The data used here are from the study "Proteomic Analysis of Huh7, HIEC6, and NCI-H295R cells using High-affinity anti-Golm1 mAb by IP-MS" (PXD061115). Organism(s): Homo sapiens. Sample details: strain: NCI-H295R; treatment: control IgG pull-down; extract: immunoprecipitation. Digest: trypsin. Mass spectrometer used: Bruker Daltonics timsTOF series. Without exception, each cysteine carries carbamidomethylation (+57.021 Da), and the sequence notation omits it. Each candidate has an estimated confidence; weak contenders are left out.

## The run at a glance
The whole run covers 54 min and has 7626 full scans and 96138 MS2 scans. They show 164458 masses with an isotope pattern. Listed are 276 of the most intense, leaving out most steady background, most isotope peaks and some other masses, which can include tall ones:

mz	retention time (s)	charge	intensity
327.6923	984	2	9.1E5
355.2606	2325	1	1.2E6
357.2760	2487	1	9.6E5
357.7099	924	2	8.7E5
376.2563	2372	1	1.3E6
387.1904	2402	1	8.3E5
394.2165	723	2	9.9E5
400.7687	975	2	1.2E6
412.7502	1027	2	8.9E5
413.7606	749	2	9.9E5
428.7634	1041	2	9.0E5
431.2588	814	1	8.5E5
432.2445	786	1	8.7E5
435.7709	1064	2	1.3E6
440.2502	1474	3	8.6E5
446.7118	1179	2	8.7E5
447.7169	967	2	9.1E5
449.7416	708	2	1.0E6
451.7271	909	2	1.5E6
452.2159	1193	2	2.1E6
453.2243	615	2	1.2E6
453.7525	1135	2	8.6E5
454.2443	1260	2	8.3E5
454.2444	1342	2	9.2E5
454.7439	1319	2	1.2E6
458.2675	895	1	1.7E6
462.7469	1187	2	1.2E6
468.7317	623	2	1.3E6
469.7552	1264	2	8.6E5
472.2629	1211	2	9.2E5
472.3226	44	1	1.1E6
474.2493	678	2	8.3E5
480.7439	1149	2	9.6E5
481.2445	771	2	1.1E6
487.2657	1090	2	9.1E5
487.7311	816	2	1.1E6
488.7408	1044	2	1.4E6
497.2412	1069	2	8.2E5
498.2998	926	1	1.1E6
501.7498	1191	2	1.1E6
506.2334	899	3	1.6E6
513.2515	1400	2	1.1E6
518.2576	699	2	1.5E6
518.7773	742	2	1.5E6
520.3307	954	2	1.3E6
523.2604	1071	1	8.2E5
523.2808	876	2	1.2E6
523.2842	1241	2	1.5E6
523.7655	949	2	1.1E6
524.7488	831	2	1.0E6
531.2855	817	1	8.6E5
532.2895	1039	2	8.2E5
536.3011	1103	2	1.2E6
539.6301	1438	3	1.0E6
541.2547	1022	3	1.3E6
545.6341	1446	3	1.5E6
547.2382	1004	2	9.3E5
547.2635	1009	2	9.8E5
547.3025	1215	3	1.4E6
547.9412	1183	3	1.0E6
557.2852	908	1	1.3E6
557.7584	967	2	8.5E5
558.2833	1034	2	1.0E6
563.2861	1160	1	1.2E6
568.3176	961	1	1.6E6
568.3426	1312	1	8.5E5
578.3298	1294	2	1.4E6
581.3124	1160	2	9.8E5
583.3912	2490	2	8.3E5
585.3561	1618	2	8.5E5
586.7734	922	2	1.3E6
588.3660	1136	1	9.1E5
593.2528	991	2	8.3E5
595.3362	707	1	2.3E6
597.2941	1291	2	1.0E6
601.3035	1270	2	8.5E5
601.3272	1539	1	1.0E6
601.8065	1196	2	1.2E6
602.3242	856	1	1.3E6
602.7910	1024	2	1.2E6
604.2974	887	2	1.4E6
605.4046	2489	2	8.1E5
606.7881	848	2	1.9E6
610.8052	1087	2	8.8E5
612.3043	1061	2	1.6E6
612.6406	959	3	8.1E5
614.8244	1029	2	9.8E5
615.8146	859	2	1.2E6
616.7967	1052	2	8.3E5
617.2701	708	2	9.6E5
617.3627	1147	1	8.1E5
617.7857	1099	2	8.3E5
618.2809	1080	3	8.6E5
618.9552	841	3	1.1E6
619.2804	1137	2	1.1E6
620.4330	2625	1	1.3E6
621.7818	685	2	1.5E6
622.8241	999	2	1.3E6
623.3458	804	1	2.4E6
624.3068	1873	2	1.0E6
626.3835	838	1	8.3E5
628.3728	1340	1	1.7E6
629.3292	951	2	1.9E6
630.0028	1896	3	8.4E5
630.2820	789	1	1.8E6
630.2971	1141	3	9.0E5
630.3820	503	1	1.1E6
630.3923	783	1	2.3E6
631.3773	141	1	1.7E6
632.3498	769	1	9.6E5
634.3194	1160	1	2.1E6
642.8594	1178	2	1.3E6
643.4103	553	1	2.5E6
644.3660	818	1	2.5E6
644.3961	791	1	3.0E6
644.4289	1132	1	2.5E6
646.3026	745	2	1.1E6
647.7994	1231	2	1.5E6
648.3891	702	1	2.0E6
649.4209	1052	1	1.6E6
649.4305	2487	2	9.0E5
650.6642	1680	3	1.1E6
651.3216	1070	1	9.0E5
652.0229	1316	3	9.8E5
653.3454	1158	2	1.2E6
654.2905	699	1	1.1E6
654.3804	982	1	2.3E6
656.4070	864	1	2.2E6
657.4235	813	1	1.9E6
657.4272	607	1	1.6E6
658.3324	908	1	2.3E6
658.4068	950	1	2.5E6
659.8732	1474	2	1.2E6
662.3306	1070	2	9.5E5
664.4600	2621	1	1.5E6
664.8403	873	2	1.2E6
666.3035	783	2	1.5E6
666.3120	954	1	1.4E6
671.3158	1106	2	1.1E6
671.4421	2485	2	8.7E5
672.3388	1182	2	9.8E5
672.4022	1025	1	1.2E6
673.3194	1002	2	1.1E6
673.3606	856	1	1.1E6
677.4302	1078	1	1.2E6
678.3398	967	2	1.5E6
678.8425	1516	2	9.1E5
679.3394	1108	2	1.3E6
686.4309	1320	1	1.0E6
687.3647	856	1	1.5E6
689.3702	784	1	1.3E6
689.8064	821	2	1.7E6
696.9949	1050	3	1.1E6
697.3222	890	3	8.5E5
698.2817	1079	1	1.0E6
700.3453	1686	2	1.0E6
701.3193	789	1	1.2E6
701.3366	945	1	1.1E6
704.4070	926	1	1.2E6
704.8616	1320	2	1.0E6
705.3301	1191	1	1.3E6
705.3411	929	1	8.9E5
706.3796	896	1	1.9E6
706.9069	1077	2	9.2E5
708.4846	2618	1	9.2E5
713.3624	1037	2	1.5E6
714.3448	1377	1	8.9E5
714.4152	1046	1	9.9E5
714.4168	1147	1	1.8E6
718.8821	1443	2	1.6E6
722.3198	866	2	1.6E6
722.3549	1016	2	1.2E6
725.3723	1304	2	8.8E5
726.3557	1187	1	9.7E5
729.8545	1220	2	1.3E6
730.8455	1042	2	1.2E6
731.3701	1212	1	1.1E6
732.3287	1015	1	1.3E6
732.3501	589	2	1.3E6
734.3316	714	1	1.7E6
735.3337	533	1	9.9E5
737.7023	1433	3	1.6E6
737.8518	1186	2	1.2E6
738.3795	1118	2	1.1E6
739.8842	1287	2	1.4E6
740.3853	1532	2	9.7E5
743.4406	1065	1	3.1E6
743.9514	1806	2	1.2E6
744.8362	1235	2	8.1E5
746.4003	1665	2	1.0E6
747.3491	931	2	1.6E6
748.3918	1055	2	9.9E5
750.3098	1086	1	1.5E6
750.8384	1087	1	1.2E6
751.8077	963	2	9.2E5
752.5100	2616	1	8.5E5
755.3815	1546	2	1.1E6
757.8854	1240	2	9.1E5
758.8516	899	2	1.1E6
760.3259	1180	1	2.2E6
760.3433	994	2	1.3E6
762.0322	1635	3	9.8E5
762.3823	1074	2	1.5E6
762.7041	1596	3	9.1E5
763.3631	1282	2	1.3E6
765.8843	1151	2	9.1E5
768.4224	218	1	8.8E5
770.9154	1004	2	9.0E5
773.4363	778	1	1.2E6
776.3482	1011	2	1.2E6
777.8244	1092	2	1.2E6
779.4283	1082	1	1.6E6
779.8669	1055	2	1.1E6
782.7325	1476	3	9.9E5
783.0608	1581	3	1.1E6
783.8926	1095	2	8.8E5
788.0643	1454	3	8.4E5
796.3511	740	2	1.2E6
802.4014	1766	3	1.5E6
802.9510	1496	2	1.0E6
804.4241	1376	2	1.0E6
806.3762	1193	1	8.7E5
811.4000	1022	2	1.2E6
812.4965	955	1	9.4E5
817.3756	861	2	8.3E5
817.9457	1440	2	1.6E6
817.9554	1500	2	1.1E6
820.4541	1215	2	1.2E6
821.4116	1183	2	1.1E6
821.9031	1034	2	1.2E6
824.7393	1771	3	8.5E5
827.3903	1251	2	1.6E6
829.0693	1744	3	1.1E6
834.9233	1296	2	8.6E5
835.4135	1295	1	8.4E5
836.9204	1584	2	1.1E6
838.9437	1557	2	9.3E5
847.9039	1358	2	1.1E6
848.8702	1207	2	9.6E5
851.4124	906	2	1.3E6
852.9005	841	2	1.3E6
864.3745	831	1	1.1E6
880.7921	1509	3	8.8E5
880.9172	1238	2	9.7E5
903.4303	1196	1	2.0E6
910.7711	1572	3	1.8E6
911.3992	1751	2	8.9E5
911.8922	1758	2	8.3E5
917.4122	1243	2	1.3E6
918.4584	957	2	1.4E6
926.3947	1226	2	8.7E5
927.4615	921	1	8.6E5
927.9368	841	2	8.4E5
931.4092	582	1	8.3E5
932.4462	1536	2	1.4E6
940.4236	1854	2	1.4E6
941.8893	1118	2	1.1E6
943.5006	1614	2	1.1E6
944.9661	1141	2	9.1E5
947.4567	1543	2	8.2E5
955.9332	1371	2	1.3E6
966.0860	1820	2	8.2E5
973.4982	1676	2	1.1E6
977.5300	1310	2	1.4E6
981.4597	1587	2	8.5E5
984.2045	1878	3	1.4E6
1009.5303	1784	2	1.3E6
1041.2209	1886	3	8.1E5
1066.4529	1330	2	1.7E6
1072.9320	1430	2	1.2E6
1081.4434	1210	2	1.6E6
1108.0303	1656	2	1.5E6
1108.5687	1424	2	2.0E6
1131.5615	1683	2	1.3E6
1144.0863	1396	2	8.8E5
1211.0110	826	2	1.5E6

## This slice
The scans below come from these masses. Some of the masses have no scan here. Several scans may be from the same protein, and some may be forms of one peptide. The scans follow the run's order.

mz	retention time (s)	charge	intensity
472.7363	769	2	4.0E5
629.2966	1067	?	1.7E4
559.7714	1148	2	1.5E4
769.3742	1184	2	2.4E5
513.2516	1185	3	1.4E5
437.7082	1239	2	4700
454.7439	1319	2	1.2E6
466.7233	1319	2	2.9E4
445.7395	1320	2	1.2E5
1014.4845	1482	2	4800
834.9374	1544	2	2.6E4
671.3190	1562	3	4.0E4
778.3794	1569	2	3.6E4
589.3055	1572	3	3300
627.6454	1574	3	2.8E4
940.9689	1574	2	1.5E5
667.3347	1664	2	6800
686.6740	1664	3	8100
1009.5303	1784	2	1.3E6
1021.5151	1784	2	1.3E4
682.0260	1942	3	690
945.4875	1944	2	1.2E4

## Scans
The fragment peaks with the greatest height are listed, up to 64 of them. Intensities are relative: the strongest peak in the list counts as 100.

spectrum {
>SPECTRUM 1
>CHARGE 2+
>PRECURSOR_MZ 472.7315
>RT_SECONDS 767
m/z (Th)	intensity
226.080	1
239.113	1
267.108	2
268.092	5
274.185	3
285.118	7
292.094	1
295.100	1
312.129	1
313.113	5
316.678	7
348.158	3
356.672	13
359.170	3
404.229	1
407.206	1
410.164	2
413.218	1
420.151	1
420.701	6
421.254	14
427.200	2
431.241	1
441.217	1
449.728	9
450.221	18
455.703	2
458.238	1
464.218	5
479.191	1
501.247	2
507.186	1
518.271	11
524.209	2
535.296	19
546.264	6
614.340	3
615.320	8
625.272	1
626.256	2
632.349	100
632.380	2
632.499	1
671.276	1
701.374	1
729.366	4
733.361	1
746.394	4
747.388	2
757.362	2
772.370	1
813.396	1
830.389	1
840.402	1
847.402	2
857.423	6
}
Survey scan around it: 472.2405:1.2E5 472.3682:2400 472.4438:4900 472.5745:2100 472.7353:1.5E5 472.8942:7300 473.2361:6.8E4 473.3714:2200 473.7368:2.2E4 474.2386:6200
Putative IDs:
1. N(-nh3)TNPNFVR	60%
2. NTN(-nh3)PNFVR	10%
3. other	30%
Localization is not certain.
Interpreted peaks for the first candidate: 632.349 y5, 535.296 y4, 421.254 y3, 518.271 y4-NH3, 615.320 y5-NH3, 316.678 y5++, 285.118 a3, 313.113 b3, 464.218 precursor-NH3++, 746.394 y6, 729.366 y6-NH3, 274.185 y2, 359.170 int. PNF, 524.209 b5, 410.164 b4, 458.238 int. PNFV, 671.276 b6, 295.100 b3-H2O, 507.186 b5-NH3, 404.229 y3-NH3

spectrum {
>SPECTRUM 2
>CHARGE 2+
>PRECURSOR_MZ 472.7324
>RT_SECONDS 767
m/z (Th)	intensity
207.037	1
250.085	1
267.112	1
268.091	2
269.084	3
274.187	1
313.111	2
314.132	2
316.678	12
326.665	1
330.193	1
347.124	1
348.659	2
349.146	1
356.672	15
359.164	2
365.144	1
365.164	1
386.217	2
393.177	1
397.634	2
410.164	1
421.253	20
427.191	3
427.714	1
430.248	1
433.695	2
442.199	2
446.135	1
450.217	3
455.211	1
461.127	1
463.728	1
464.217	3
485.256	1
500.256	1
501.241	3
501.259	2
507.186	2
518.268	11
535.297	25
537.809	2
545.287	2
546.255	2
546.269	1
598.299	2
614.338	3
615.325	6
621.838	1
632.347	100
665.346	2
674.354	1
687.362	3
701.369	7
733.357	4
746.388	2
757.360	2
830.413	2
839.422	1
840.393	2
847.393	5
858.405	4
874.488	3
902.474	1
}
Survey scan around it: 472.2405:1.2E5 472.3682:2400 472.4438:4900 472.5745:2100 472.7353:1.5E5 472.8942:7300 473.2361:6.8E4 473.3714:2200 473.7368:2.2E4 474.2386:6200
Putative IDs:
1. N(-nh3)TNPNFVR	65%
2. NTN(-nh3)PNFVR	5%
3. other	30%
Localization is not certain.
Interpreted peaks for the first candidate: 632.347 y5, 535.297 y4, 421.253 y3, 316.678 y5++, 518.268 y4-NH3, 615.325 y5-NH3, 464.217 precursor-NH3++, 427.191 int. TNPN, 830.413 y7-NH3, 746.388 y6, 313.111 b3, 507.186 b5-NH3, 410.164 b4, 274.187 y2, 463.728 precursor-H2O++

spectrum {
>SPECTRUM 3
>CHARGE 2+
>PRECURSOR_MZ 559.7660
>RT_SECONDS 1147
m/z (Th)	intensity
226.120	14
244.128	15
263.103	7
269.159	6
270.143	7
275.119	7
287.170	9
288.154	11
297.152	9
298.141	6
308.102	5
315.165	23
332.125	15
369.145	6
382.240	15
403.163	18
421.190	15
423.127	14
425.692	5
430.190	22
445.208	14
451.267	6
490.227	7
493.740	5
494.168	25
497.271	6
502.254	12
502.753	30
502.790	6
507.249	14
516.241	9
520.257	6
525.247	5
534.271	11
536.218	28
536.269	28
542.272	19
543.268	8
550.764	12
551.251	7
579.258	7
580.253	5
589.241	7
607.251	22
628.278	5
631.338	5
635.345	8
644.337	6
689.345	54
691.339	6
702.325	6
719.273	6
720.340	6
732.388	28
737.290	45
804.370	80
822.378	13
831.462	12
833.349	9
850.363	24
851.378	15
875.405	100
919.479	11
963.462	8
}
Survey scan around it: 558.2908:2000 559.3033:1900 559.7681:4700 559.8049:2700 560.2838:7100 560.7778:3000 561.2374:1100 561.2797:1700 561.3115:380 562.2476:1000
Putative IDs:
1. DKADFCIIH	99%
Interpreted peaks: 875.405 y7, 804.370 y6, 689.345 y5, 737.290 b6, 536.218 int. DFCI, 494.168 int. ADFC, 850.363 b7, 315.165 b3, 430.190 b4, 542.272 y4, 421.190 int. FCI, 382.240 y3, 244.128 b2, 226.120 b2-H2O, 822.378 a7, 502.254 y8++, 550.764 precursor-H2O++, 534.271 int. FCII, 287.170 a3, 833.349 b7-NH3, 297.152 b3-H2O, 963.462 b8, 263.103 int. DF, 551.251 precursor-NH3++, 269.159 y2, 298.141 b3-NH3, 719.273 b6-H2O, 369.145 b6++, 493.740 y8-NH3++, 425.692 b7++

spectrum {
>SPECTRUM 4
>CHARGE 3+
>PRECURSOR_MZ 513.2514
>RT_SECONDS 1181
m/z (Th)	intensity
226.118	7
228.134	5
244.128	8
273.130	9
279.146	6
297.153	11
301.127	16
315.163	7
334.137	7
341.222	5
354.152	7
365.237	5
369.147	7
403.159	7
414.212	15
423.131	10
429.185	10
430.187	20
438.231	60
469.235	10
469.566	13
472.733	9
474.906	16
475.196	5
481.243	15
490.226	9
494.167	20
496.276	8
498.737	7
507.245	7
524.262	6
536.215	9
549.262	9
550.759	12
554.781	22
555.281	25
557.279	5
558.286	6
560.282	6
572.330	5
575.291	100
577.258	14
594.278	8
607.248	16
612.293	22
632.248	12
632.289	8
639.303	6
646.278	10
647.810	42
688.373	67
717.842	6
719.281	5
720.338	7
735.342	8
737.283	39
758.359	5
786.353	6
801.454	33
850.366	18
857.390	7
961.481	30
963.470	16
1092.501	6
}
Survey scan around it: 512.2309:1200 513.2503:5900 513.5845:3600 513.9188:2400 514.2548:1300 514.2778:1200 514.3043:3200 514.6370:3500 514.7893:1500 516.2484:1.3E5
Relative to scan 3, this peptide measures about 419.21 Da heavier. Shared peaks include that scan's b2, b3, b4, b6, b6++ and b7. Shifted by that mass: scan 3's y2 to 688.373 (y6 here), y3 to 801.454 (y7 here), y4 to 961.481 (y8 here).
Putative IDs:
1. DKADFCIIHYAGK	99%
Interpreted peaks: 575.291 y5, 688.373 y6, 438.231 y4, 647.810 y11++, 737.283 b6, 801.454 y7, 961.481 y8, 555.281 y9++ 13C, 612.293 y10++, 554.781 y9++, 494.167 int. ADFC, 430.187 b4, 850.366 b7, 301.127 int. HY, 474.906 y12+++, 414.212 int. IHY, 481.243 y8++, 577.258 b5, 550.759 b9++, 297.153 b3-H2O, 423.131 int. DFC, 429.185 int. HYAG, 549.262 a5, 273.130 int. HY-CO, 536.215 int. DFCI, 472.733 y8-NH3++, 632.289 b10++, 244.128 b2, 369.147 b6++, 226.118 b2-H2O, 315.163 b3, 334.137 int. ADF, 507.245 precursor-H2O+++, 639.303 y11-NH3++, 524.262 int. CIIH, 719.281 b6-H2O

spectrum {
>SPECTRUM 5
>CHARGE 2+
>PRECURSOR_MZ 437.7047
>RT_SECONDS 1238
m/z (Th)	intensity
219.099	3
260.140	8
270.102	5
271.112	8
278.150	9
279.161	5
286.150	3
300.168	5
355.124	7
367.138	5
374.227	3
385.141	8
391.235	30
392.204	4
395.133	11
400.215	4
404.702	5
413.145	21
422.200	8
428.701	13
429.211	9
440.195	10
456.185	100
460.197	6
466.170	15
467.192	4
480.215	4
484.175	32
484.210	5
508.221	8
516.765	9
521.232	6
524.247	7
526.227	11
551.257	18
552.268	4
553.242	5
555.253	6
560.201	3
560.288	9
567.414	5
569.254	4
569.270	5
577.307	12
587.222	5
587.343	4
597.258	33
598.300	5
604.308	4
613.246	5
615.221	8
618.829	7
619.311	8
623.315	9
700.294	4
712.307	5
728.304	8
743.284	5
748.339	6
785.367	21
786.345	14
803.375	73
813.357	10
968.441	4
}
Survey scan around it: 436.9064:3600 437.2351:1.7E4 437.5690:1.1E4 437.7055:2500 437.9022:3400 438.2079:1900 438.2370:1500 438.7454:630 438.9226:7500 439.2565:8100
Putative IDs:
1. AD(-h2o)EWLMK	60%
2. ADE(-h2o)WLMK	30%
Localization is not certain.
Interpreted peaks for the first candidate: 456.185 a4, 803.375 y6, 597.258 b5, 484.175 b4, 391.235 y3, 785.367 y6-H2O, 413.145 int. D(-h2o)EW, 466.170 b4-H2O, 786.345 y6-NH3, 428.701 precursor-H2O++, 577.307 y4, 526.227 int. D(-h2o)EWL, 395.133 int. D(-h2o)EW-H2O, 278.150 y2, 560.288 y4-NH3, 429.211 int. EWL, 260.140 y2-H2O, 728.304 b6, 270.102 a3, 569.270 a5

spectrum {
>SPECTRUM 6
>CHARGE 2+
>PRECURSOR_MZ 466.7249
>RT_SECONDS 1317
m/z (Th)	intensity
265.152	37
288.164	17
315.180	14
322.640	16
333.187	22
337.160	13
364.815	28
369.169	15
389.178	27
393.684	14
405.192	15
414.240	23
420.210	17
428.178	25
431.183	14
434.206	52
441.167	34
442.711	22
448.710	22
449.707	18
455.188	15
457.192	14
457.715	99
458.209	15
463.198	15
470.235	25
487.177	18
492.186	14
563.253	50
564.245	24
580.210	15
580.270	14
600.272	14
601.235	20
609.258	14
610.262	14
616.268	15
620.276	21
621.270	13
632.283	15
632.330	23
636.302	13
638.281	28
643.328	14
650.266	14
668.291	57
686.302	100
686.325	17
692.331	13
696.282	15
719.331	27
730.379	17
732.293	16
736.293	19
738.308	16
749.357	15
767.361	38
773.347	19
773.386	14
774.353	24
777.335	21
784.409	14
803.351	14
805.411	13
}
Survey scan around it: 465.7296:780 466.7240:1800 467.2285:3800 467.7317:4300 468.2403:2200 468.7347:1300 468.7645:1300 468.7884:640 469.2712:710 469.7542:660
Putative IDs:
1. FVSELWK with an aluminium ion in place of three protons (+23.958 Da); the site is not settled	80%
2. other	20%
Interpreted peaks: 686.302 y5, 457.715 precursor-H2O++, 668.291 y5-H2O, 767.361 y6-H2O, 333.187 y2, 487.177 b4, 458.209 precursor-NH3++, 600.272 b5, 315.180 y2-H2O

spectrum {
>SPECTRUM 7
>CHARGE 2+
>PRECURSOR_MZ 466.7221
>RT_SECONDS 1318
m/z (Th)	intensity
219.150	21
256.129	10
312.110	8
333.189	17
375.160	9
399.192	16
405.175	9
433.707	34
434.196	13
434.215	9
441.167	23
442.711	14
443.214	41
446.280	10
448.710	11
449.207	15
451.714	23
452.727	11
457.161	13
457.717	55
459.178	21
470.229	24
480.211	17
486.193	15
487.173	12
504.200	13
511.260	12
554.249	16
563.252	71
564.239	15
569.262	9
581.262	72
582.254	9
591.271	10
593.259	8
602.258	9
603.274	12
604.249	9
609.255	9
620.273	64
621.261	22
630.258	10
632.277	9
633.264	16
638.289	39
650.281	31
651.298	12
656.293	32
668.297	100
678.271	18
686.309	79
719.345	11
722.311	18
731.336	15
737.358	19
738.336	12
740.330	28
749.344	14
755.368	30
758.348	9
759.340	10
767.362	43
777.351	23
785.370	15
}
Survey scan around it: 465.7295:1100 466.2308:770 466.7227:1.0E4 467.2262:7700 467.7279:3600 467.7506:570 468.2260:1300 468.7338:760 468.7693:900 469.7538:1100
Putative IDs:
1. FVSELWK with an aluminium ion in place of three protons (+23.958 Da); the site is not settled	90%
Interpreted peaks: 668.297 y5-H2O, 686.309 y5, 581.262 y4-H2O, 457.717 precursor-H2O++, 767.362 y6-H2O, 219.150 a2, 459.178 a4, 333.189 y2, 785.370 y6, 487.173 b4, 446.280 y3, 582.254 b5-H2O

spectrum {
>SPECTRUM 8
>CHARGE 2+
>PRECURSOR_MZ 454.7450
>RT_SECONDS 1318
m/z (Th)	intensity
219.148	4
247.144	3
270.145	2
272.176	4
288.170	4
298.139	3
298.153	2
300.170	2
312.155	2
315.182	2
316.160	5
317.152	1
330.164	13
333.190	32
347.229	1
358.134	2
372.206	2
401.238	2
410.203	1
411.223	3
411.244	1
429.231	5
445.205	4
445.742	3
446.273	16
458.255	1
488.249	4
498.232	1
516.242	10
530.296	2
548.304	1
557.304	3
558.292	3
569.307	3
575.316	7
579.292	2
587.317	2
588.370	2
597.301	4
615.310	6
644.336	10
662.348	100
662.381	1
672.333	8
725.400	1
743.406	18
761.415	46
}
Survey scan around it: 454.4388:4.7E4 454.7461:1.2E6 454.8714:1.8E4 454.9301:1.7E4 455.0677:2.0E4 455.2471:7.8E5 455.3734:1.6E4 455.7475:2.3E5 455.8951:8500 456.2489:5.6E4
Relative to scan 7, this peptide measures about 23.95 Da lighter. Recurring here: that scan's y2 and y3. Shifted by that mass: that scan's y5 to 662.348, y6 to 761.415.
Putative IDs:
1. FVSELWK	99%
Interpreted peaks: 662.348 y5, 761.415 y6, 333.190 y2, 743.406 y6-H2O, 446.273 y3, 330.164 int. SEL, 516.242 int. SELW, 644.336 y5-H2O, 575.316 y4, 429.231 int. VSEL, 219.148 a2, 272.176 int. LW-CO, 445.205 b4-H2O, 557.304 y4-H2O, 558.292 b5-H2O, 445.742 precursor-H2O++, 247.144 b2, 315.182 y2-H2O, 312.155 int. SEL-H2O, 300.170 int. LW, 372.206 y6-H2O++

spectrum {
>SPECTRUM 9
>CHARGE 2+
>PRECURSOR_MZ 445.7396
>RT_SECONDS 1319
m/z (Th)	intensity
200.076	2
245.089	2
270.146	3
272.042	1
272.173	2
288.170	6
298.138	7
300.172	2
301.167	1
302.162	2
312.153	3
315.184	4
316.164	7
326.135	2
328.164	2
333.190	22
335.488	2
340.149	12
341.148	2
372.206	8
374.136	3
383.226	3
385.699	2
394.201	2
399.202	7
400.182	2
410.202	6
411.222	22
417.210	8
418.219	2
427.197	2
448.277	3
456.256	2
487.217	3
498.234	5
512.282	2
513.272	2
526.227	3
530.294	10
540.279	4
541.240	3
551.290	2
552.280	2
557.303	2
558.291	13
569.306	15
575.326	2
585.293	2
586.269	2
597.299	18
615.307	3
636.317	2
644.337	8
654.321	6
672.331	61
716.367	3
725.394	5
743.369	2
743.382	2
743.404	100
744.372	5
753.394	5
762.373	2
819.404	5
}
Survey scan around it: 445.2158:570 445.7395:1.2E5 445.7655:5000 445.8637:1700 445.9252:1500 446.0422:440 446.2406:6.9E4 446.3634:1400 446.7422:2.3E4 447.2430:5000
Against scan 8, this peptide measures about 18.01 Da lighter. Recurring here: that scan's y2 and y4. Moved by the same mass: scan 8's y5 to 644.337, y6 to 743.404.
Putative IDs:
1. FVS(-h2o)ELWK	60%
2. FVSE(-h2o)LWK	25%
Localization is not certain.
Interpreted peaks for the first candidate: 743.404 y6, 411.222 int. VS(-h2o)EL, 333.190 y2, 558.291 b5, 530.294 a5, 372.206 y6++, 644.337 y5, 316.164 b3, 298.138 int. VS(-h2o)E, 288.170 a3, 744.372 b6, 498.234 int. S(-h2o)ELW, 725.394 y6-H2O, 540.279 b5-H2O, 312.153 int. S(-h2o)EL, 557.303 y4-H2O, 427.197 b4-H2O, 575.326 y4

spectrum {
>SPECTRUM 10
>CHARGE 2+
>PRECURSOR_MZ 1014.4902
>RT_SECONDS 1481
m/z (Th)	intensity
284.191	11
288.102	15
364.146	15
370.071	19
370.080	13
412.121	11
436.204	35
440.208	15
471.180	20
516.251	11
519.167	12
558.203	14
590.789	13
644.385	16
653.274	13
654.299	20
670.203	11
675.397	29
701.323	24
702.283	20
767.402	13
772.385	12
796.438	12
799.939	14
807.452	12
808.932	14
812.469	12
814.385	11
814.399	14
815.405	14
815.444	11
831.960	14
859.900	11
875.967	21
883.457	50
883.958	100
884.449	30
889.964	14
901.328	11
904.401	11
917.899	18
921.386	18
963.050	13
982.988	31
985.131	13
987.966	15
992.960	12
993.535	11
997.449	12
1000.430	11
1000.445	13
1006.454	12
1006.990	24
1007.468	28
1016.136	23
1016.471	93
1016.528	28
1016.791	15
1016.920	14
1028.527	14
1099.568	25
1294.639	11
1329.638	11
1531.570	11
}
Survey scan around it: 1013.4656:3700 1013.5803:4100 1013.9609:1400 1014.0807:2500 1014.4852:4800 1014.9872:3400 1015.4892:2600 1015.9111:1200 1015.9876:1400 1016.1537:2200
Putative IDs:
1. M(ox)DPLNDNIATLLHQSSDK	80%
2. other	20%
Interpreted peaks: 883.958 y16++ 13C, 883.457 y16++, 436.204 y4, 1099.568 y10, 701.323 y6, 702.283 b6, 814.399 y7, 815.405 y7 13C, 1028.527 y9, 1000.445 b9

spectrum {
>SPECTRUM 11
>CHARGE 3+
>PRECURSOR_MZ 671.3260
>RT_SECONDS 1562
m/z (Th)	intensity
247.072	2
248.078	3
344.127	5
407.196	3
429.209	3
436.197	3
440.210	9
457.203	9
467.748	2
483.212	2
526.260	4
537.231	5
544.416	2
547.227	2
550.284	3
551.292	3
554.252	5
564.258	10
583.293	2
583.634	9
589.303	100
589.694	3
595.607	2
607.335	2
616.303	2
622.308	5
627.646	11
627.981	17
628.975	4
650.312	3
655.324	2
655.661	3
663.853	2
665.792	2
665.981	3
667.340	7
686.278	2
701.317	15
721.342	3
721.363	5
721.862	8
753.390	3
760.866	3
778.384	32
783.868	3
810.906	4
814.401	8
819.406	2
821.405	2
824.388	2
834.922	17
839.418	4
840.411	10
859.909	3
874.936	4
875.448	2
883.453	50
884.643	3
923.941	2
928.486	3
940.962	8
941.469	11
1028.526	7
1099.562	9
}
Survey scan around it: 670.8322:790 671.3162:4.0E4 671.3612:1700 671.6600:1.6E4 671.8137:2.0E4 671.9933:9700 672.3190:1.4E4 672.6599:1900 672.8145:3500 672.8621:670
Putative IDs:
1. MDPLNDNIATLLHQSSDK	99%
Interpreted peaks: 589.303 y16+++, 883.453 y16++, 778.384 y14++, 627.981 y17+++ 13C, 834.922 y15++, 701.317 y6, 941.469 y17++ 13C, 627.646 y17+++, 564.258 y5, 1099.562 y10, 457.203 b4, 440.210 int. DPLN, 940.962 y17++, 814.401 y7, 721.862 y13++ 13C, 667.340 int. PLNDNI, 1028.526 y9, 554.252 int. PLNDN, 344.127 b3, 721.363 y13++, 874.936 y16-NH3++, 436.197 y4, 550.284 y10++, 247.072 b2, 547.227 y5-NH3, 655.324 y12-NH3++, 663.853 y12++, 686.278 b6

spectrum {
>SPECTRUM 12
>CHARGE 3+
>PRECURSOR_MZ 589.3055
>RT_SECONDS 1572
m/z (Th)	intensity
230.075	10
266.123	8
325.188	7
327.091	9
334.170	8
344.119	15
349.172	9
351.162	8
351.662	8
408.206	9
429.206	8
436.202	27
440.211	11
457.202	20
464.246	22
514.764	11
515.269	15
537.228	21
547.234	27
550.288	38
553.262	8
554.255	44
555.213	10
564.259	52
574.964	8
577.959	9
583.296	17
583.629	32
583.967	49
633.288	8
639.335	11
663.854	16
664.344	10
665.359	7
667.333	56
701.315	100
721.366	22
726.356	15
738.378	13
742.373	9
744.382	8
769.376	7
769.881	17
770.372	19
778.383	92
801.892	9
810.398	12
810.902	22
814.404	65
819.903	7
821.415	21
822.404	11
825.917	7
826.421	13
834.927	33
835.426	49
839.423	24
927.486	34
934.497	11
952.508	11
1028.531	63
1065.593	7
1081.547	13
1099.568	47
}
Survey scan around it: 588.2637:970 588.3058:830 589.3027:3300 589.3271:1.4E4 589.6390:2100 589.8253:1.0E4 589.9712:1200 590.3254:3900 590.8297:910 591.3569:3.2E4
Compared with scan 11, this peptide measures about 246.06 Da lighter. Recurring here: that scan's y7, y9, y10, y10++, y12++, y13++, y14++ and y15++. Moved by the same mass: that scan's b6 to 440.211 (b4 here).
Putative IDs:
1. PLNDNIATLLHQSSDK	99%
Interpreted peaks: 701.315 y6, 778.383 y14++, 814.404 y7, 1028.531 y9, 667.333 b6, 564.259 y5, 835.426 y15++ 13C, 583.967 precursor-NH3+++ 13C, 1099.568 y10, 554.255 b5, 550.288 y10++, 927.486 y8, 834.927 y15++, 583.629 precursor-NH3+++, 547.234 y5-NH3, 436.202 y4, 839.423 b8, 721.366 y13++, 810.902 b15++ 13C, 464.246 y8++, 821.415 b8-H2O, 537.228 b5-NH3, 457.202 int. LNDN, 769.881 y14-NH3++, 583.296 precursor-H2O+++, 663.854 y12++, 344.119 int. NDN, 738.378 b7, 1081.547 y10-H2O, 826.421 y15-NH3++, 810.398 b15++, 440.211 b4, 952.508 b9, 514.764 y9++, 822.404 b8-NH3, 934.497 b9-H2O, 230.075 int. ND, 349.172 y3, 801.892 b15-NH3++, 266.123 int. HQ, 744.382 b14-NH3++, 351.162 y6++, 1065.593 b10, 769.376 y14-H2O++, 325.188 b3, 825.917 y15-H2O++

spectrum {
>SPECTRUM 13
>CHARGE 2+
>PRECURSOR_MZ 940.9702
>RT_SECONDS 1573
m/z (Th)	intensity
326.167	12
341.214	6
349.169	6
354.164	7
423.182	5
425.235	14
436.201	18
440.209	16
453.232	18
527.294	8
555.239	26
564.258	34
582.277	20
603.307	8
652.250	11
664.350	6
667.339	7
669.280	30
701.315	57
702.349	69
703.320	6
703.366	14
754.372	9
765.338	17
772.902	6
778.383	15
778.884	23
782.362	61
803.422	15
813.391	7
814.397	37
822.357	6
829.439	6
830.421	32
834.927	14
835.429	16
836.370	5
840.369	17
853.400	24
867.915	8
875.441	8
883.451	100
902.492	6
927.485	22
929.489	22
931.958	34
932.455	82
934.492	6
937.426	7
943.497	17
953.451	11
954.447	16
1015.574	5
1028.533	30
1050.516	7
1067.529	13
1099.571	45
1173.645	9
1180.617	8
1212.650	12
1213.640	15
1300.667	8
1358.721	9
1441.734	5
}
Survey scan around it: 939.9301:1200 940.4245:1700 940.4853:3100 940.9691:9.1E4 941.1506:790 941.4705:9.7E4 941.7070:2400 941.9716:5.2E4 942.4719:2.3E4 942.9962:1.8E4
Compared with scan 12, the neutral mass is about 115.03 Da heavier. The peaks in common include that scan's y5, y6, y7, y8, y9, y10, y14++ and y15++. Moved by the same mass: scan 12's b3 to 440.209 (b4 here), b4 to 555.239 (b5 here), b5 to 669.280 (b6 here), b6 to 782.362 (b7 here), b7 to 853.400 (b8 here).
Putative IDs:
1. DPLNDNIATLLHQSSDK	99%
Interpreted peaks: 883.451 y16++, 932.455 precursor-NH3++, 782.362 b7, 701.315 y6, 1099.571 y10, 814.397 y7, 931.958 precursor-H2O++, 564.258 y5, 1028.533 y9, 669.280 b6, 555.239 b5, 853.400 b8, 778.884 y14++ 13C, 927.485 y8, 436.201 y4, 765.338 b7-NH3, 954.447 b9, 835.429 y15++ 13C, 440.209 b4, 778.383 y14++, 834.927 y15++, 1067.529 b10, 326.167 b3, 1212.650 y11, 652.250 b6-NH3, 754.372 a7, 867.915 b16++, 1180.617 b11, 667.339 int. PLNDNI, 937.426 b9-NH3, 349.169 y3, 836.370 b8-NH3, 423.182 b4-NH3, 1441.734 y13

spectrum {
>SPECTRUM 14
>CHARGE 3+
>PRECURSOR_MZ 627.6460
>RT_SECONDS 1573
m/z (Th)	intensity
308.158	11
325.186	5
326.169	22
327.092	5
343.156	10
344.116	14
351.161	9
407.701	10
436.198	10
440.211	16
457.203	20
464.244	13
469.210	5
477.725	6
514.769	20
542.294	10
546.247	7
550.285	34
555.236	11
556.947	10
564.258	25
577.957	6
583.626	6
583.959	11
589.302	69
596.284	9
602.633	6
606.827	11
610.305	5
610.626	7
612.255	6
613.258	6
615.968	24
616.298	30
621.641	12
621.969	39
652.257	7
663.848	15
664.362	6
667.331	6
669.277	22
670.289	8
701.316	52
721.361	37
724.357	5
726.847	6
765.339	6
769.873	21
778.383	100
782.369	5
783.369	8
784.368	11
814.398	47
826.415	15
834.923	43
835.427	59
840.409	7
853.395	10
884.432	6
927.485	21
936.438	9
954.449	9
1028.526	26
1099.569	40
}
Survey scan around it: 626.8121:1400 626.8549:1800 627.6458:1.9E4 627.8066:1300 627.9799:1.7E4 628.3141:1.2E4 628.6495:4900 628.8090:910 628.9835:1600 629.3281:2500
The same neutral mass as scan 13, in a different charge state and at about the same time. The peaks in common include scan 13's y5, y6, y7, y8, y9, y10, y14++ and y15++.
Putative IDs:
1. DPLNDNIATLLHQSSDK	99%
Interpreted peaks: 778.383 y14++, 589.302 y16+++, 835.427 y15++ 13C, 701.316 y6, 814.398 y7, 834.923 y15++, 1099.569 y10, 621.969 precursor-NH3+++, 721.361 y13++, 550.285 y10++, 1028.526 y9, 564.258 y5, 669.277 b6, 326.169 b3, 769.873 y14-NH3++, 927.485 y8, 457.203 int. LNDN, 514.769 y9++, 440.211 b4, 663.848 y12++, 826.415 y15-NH3++, 344.116 int. NDN, 464.244 y8++, 621.641 precursor-H2O+++, 555.236 b5, 606.827 y11++, 308.158 b3-H2O, 407.701 y7++, 853.395 b8, 436.198 y4, 343.156 int. LND, 936.438 b9-H2O, 954.449 b9, 351.161 y6++, 546.247 y5-H2O, 652.257 b6-NH3, 765.339 b7-NH3, 667.331 int. PLNDNI, 325.186 int. PLN

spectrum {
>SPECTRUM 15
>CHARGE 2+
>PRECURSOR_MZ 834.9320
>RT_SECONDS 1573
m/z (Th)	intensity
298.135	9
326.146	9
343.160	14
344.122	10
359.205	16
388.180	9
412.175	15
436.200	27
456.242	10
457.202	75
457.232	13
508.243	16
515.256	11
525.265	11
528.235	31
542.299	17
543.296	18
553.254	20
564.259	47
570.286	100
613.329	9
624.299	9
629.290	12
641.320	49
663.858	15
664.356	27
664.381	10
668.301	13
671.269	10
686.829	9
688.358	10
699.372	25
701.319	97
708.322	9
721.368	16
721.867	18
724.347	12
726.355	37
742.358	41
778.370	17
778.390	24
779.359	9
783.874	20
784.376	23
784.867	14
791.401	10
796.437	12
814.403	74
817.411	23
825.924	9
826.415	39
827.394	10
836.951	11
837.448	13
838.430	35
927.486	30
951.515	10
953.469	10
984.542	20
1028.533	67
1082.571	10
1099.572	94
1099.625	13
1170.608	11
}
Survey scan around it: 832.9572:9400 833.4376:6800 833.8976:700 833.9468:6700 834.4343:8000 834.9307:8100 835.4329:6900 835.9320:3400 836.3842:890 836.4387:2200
Relative to scan 12, this peptide measures about 97.05 Da lighter. Recurring here: that scan's y6, y7, y8, y9, y10, y12++, y13++ and y14++. Shifted by that mass: scan 12's b4 to 343.160 (b3 here), b5 to 457.202 (b4 here), b6 to 570.286 (b5 here), b7 to 641.320 (b6 here).
Putative IDs:
1. LNDNIATLLHQSSDK	99%
Interpreted peaks: 570.286 b5, 701.319 y6, 1099.572 y10, 457.202 b4, 814.403 y7, 1028.533 y9, 641.320 b6, 564.259 y5, 826.415 precursor-NH3++, 838.430 b8-NH3, 927.486 y8, 436.200 y4, 778.390 y14++, 553.254 b5-NH3, 721.867 y13++ 13C, 721.368 y13++, 663.858 y12++, 343.160 b3, 837.448 b8-H2O, 951.515 b9-NH3, 613.329 a6, 624.299 b6-NH3, 825.924 precursor-H2O++

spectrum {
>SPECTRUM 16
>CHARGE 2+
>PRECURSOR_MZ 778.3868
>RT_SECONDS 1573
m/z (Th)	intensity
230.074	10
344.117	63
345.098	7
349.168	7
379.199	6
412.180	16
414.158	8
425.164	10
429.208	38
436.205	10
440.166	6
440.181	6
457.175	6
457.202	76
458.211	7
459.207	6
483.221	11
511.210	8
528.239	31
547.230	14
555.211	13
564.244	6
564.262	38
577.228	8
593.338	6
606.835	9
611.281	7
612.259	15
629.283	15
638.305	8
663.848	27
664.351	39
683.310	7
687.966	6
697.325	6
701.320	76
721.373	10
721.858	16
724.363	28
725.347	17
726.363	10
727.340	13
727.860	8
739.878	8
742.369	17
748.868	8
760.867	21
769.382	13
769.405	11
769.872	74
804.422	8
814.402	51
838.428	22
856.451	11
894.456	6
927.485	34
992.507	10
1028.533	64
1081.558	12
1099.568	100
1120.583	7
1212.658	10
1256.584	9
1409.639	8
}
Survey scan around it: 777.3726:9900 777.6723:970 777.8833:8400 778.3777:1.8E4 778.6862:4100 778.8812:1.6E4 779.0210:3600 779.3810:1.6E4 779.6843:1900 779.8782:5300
Against scan 15, this peptide measures about 113.09 Da lighter. Recurring here: scan 15's y5, y6, y7, y8, y9, y10, y12++ and y13++. Shifted by that mass: scan 15's b3 to 230.074 (b2 here), b4 to 344.117 (b3 here), b5 to 457.202 (b4 here), b6 to 528.239 (b5 here).
Putative IDs:
1. NDNIATLLHQSSDK	99%
Interpreted peaks: 1099.568 y10, 457.202 b4, 701.320 y6, 769.872 precursor-NH3++, 1028.533 y9, 344.117 b3, 814.402 y7, 664.351 y12++ 13C, 429.208 a4, 564.262 y5, 927.485 y8, 528.239 b5, 724.363 b7-H2O, 663.848 y12++, 838.428 b8-NH3, 742.369 b7, 725.347 b7-NH3, 612.259 b6-NH3, 629.283 b6, 547.230 y5-NH3, 769.382 precursor-H2O++, 1081.558 y10-H2O, 721.373 y13++, 992.507 b9, 436.205 y4, 1212.658 y11, 230.074 b2, 606.835 y11++, 511.210 b5-NH3, 1409.639 b13, 611.281 b6-H2O, 683.310 y6-H2O, 1120.583 b10, 349.168 y3, 440.181 b4-NH3

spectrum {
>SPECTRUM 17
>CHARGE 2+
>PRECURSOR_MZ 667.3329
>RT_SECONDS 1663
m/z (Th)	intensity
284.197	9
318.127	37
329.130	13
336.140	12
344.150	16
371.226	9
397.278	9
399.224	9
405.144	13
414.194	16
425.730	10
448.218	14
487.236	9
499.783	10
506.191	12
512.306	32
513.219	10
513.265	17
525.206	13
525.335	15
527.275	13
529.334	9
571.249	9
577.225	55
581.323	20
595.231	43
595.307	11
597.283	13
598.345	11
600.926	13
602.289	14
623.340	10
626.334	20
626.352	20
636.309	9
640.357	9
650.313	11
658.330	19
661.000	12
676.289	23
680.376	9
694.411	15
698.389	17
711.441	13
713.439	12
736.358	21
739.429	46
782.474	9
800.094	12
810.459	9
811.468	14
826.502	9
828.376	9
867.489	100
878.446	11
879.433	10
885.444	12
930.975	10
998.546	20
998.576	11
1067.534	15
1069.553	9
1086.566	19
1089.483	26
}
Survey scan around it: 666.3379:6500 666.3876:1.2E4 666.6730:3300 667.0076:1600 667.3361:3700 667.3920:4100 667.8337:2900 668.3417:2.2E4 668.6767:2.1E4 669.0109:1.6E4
Putative IDs:
1. IIGLDQVAGMSET	99%
Interpreted peaks: 867.489 b9, 577.225 y6-H2O, 739.429 b7, 595.231 y6, 318.127 y3-H2O, 512.306 b5, 1089.483 y11-H2O, 676.289 y7-H2O, 998.546 b10, 658.330 precursor-H2O++, 414.194 int. GLDQ, 1067.534 b11-H2O, 405.144 int. GMSE, 711.441 a7, 336.140 y3, 506.191 y5-H2O, 623.340 b6-NH3, 640.357 b6, 399.224 int. IGLD, 782.474 a8, 397.278 b4, 810.459 b8, 284.197 b3

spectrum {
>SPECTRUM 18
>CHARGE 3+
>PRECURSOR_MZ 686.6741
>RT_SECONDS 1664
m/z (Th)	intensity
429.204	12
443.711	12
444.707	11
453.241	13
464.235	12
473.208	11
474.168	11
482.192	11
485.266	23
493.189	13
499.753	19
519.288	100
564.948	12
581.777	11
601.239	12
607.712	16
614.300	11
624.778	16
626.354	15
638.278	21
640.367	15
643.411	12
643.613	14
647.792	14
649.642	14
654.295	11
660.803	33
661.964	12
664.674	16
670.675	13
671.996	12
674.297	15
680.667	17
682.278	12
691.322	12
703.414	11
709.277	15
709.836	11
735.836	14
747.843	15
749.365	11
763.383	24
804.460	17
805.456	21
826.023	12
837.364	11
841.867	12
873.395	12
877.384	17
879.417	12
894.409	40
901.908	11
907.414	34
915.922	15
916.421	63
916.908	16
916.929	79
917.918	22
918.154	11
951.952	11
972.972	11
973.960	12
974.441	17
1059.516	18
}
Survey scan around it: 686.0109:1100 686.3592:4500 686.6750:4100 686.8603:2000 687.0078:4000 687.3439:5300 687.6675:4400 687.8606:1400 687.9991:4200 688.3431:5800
Putative IDs:
1. IIGLDQVAGM(ox)SETALPGAFK and an aluminium ion in place of three protons (+23.958 Da), position not fixed by the fragments	40%
2. other	60%
Interpreted peaks: 519.288 y5, 916.929 y18++ 13C, 916.421 y18++, 907.414 y18-H2O++, 804.460 y8, 680.667 precursor-H2O+++, 624.778 y12++, 640.367 b6, 879.417 y17-NH3++, 703.414 y7, 972.972 y19++, 709.836 y14++

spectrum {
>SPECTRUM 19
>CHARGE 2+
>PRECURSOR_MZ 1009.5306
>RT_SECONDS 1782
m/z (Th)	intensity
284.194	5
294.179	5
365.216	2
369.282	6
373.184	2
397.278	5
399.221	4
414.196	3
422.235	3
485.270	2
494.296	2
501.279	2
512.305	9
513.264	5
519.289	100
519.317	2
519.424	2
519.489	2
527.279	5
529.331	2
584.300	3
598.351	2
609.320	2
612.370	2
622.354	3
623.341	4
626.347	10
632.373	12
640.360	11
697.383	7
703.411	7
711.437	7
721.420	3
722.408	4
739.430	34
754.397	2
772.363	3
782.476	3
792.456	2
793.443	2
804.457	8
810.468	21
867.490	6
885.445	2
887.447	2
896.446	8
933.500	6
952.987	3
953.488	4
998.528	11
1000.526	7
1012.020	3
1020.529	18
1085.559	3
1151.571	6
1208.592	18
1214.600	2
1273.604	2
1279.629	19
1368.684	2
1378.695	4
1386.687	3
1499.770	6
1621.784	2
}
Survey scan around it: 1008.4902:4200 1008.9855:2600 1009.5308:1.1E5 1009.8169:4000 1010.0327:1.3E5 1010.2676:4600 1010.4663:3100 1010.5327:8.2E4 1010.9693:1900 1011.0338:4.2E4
Compared with scan 17, the neutral mass is about 684.40 Da heavier. The peaks in common include scan 17's b3, b4, b5, b6, b7, b8, b9 and b10. Shifted by that mass: that scan's y3 to 1020.529 (y10 here), y6 to 1279.629 (y13 here).
Putative IDs:
1. IIGLDQVAGMSETALPGAFK	99%
Interpreted peaks: 519.289 y5, 739.430 b7, 810.468 b8, 1279.629 y13, 1208.592 y12, 1020.529 y10, 632.373 y6, 640.360 b6, 998.528 b10, 512.305 b5, 896.446 y18++, 804.457 y8, 1000.526 precursor-H2O++, 703.411 y7, 711.437 a7, 933.500 y9, 369.282 a4, 1151.571 y11, 867.490 b9, 1499.770 b15, 284.194 b3, 294.179 y2, 397.278 b4, 722.408 b7-NH3, 1378.695 y14, 623.341 b6-NH3, 953.488 y19++ 13C, 399.221 int. IGLD, 414.196 int. GLDQ, 1386.687 b14, 1085.559 b11, 952.987 y19++, 782.476 a8, 422.235 y4, 622.354 b6-H2O, 721.420 b7-H2O, 612.370 a6, 793.443 b8-NH3, 1214.600 b12, 365.216 y3, 494.296 b5-H2O, 887.447 y18-H2O++, 373.184 int. PGAF, 1368.684 b14-H2O, 1621.784 y16, 792.456 b8-H2O

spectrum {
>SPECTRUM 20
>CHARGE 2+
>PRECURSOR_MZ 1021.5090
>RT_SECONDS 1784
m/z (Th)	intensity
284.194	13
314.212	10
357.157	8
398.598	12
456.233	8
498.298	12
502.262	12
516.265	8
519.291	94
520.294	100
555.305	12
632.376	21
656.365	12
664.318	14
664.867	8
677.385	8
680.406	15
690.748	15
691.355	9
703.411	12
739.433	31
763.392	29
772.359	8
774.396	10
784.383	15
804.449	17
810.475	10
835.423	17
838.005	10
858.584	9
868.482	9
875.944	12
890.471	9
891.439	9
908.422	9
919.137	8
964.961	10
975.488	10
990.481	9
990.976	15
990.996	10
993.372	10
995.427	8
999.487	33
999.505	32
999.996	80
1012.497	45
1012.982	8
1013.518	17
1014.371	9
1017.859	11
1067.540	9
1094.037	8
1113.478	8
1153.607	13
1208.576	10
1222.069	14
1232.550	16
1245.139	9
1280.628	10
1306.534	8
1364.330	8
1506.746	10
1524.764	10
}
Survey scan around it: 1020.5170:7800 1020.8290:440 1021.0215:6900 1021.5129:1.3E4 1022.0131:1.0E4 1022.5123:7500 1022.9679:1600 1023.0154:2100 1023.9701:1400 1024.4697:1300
Putative IDs: unassigned

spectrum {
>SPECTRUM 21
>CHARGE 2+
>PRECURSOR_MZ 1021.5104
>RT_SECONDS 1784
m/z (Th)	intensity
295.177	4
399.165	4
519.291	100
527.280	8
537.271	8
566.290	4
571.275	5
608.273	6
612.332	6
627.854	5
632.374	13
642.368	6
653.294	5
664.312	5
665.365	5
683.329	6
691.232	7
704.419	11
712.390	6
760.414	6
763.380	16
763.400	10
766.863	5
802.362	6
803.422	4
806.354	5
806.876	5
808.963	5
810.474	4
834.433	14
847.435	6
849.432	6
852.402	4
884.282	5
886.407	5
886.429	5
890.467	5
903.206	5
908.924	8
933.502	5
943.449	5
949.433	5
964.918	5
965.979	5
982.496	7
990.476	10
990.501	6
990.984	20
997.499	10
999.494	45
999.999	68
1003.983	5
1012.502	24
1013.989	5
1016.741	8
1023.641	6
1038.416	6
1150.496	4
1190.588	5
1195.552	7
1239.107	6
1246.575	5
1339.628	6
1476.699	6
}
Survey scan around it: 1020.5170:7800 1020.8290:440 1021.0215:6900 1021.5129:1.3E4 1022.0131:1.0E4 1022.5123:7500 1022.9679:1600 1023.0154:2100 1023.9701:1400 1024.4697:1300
Putative IDs:
1. IIGLDQVAGMSETALPGAFK plus an aluminium ion in place of three protons (+23.958 Da), site not determined	40%
2. other	60%
Interpreted peaks: 519.291 y5, 1012.502 precursor-H2O++, 834.433 b8, 632.374 y6, 763.400 b7, 1339.628 b13, 664.312 b6, 933.502 y9, 1190.588 y12-H2O

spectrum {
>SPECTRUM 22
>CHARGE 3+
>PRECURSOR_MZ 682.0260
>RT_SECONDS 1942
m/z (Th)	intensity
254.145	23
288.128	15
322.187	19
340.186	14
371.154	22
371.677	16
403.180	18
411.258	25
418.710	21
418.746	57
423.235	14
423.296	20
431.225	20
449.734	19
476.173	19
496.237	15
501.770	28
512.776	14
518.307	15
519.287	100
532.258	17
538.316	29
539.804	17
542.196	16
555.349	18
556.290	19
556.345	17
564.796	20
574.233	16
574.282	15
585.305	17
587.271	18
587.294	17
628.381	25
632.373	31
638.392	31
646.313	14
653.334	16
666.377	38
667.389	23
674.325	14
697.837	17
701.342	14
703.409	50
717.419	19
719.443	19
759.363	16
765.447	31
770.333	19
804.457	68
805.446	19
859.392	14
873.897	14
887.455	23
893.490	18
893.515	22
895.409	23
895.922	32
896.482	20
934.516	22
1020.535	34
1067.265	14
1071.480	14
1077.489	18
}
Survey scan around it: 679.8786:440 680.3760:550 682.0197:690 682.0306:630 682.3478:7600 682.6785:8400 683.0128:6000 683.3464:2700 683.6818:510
Relative to scan 19, the neutral mass is about 26.01 Da heavier. Shared peaks include scan 19's y5, y6, y7, y8 and y10. Moved by the same mass: scan 19's b4 to 423.296, b5 to 538.316, b6 to 666.377, b7 to 765.447, b9 to 893.515.
Putative IDs:
1. (+26)-IIGLDQVAGMSETALPGAFK	85%
2. other	15%
Interpreted peaks: 519.287 y5, 804.457 y8, 703.409 y7, 666.377 b6, 1020.535 y10, 632.373 y6, 765.447 b7, 538.316 b5, 501.770 y10-H2O++, 887.455 y18-H2O++, 893.515 b9, 423.296 b4

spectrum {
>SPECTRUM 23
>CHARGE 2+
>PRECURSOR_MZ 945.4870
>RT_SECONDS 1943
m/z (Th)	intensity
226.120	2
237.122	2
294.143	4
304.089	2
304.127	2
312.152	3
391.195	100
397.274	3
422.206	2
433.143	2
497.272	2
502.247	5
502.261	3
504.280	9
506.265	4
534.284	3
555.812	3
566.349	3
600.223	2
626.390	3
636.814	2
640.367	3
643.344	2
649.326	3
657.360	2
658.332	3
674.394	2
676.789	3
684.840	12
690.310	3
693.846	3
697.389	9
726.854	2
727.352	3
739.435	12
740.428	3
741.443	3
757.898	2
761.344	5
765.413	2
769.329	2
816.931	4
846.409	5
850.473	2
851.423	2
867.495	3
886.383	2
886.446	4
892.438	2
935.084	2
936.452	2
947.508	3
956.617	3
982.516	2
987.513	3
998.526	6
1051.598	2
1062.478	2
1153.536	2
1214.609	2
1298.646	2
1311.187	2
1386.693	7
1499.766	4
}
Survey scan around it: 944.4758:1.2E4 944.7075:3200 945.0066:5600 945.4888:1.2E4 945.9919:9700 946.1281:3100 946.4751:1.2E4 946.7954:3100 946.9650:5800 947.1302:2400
Relative to scan 19, this peptide measures about 128.09 Da lighter. Recurring here: scan 19's b4, b6, b7, b9, b10, b12, b14 and b15. Moved by the same mass: that scan's y3 to 237.122 (y2 here), y4 to 294.143 (y3 here), y5 to 391.195 (y4 here), y6 to 504.280 (y5 here), y10 to 892.438 (y9 here).
Putative IDs:
1. IIGLDQVAGMSETALPGAF	99%
Interpreted peaks: 391.195 y4, 739.435 b7, 504.280 y5, 1386.693 b14, 998.526 b10, 1499.766 b15, 294.143 y3, 640.367 b6, 867.495 b9, 397.274 b4, 237.122 y2, 892.438 y9, 226.120 int. PGA, 850.473 b9-NH3, 1062.478 y11-H2O, 1214.609 b12, 1298.646 b13-NH3

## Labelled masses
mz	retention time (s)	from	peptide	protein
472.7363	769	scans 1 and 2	N(-nh3)TNPNFVR (uncertain)	MYH9 (or a close relative), if the peptide is right
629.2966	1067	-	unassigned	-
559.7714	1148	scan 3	DKADFCIIH	MYH9 (or a close relative)
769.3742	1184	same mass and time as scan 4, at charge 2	DKADFCIIHYAGK	MYH9 (or a close relative)
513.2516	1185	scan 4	DKADFCIIHYAGK	MYH9 (or a close relative)
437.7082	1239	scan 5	AD(-h2o)EWLMK (site uncertain)	MYH9 (or a close relative)
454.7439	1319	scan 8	FVSELWK	MYH9
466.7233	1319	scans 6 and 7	FVSELWK, carrying an aluminium ion in place of three protons (+23.958 Da) at an undetermined site	MYH9
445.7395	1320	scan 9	FVS(-h2o)ELWK (site uncertain)	MYH9
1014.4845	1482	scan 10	M(ox)DPLNDNIATLLHQSSDK (uncertain)	MYH9, if the peptide is right
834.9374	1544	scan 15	LNDNIATLLHQSSDK	MYH9
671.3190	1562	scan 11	MDPLNDNIATLLHQSSDK	MYH9
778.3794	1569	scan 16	NDNIATLLHQSSDK	MYH9
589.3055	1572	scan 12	PLNDNIATLLHQSSDK	MYH9
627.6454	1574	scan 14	DPLNDNIATLLHQSSDK	MYH9
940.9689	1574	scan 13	DPLNDNIATLLHQSSDK	MYH9
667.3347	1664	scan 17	IIGLDQVAGMSET	MYH9
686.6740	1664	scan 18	IIGLDQVAGM(ox)SETALPGAFK plus an aluminium ion in place of three protons (+23.958 Da), site not determined (only a guess)	MYH9, if the peptide is right
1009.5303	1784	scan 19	IIGLDQVAGMSETALPGAFK	MYH9
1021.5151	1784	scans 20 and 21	IIGLDQVAGMSETALPGAFK with an aluminium ion in place of three protons (+23.958 Da); the site is not settled (only a guess)	MYH9, if the peptide is right
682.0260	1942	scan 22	(+26)-IIGLDQVAGMSETALPGAFK	MYH9
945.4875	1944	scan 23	IIGLDQVAGMSETALPGAF	MYH9

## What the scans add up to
- Scans 3, 4, 5, 7, 8, 9, 11, 12, 13, 14, 15, 16, 17, 19, 22 and 23: 12 peptides of Myosin-9 (MYH9, P35579). These scans cover residues 564-576, 581-587, 589-613 and 618-637 of its 1960 residues. 3 of the peptides could also come from a close relative. Scans 1, 2, 6, 10, 18 and 21 may belong here too.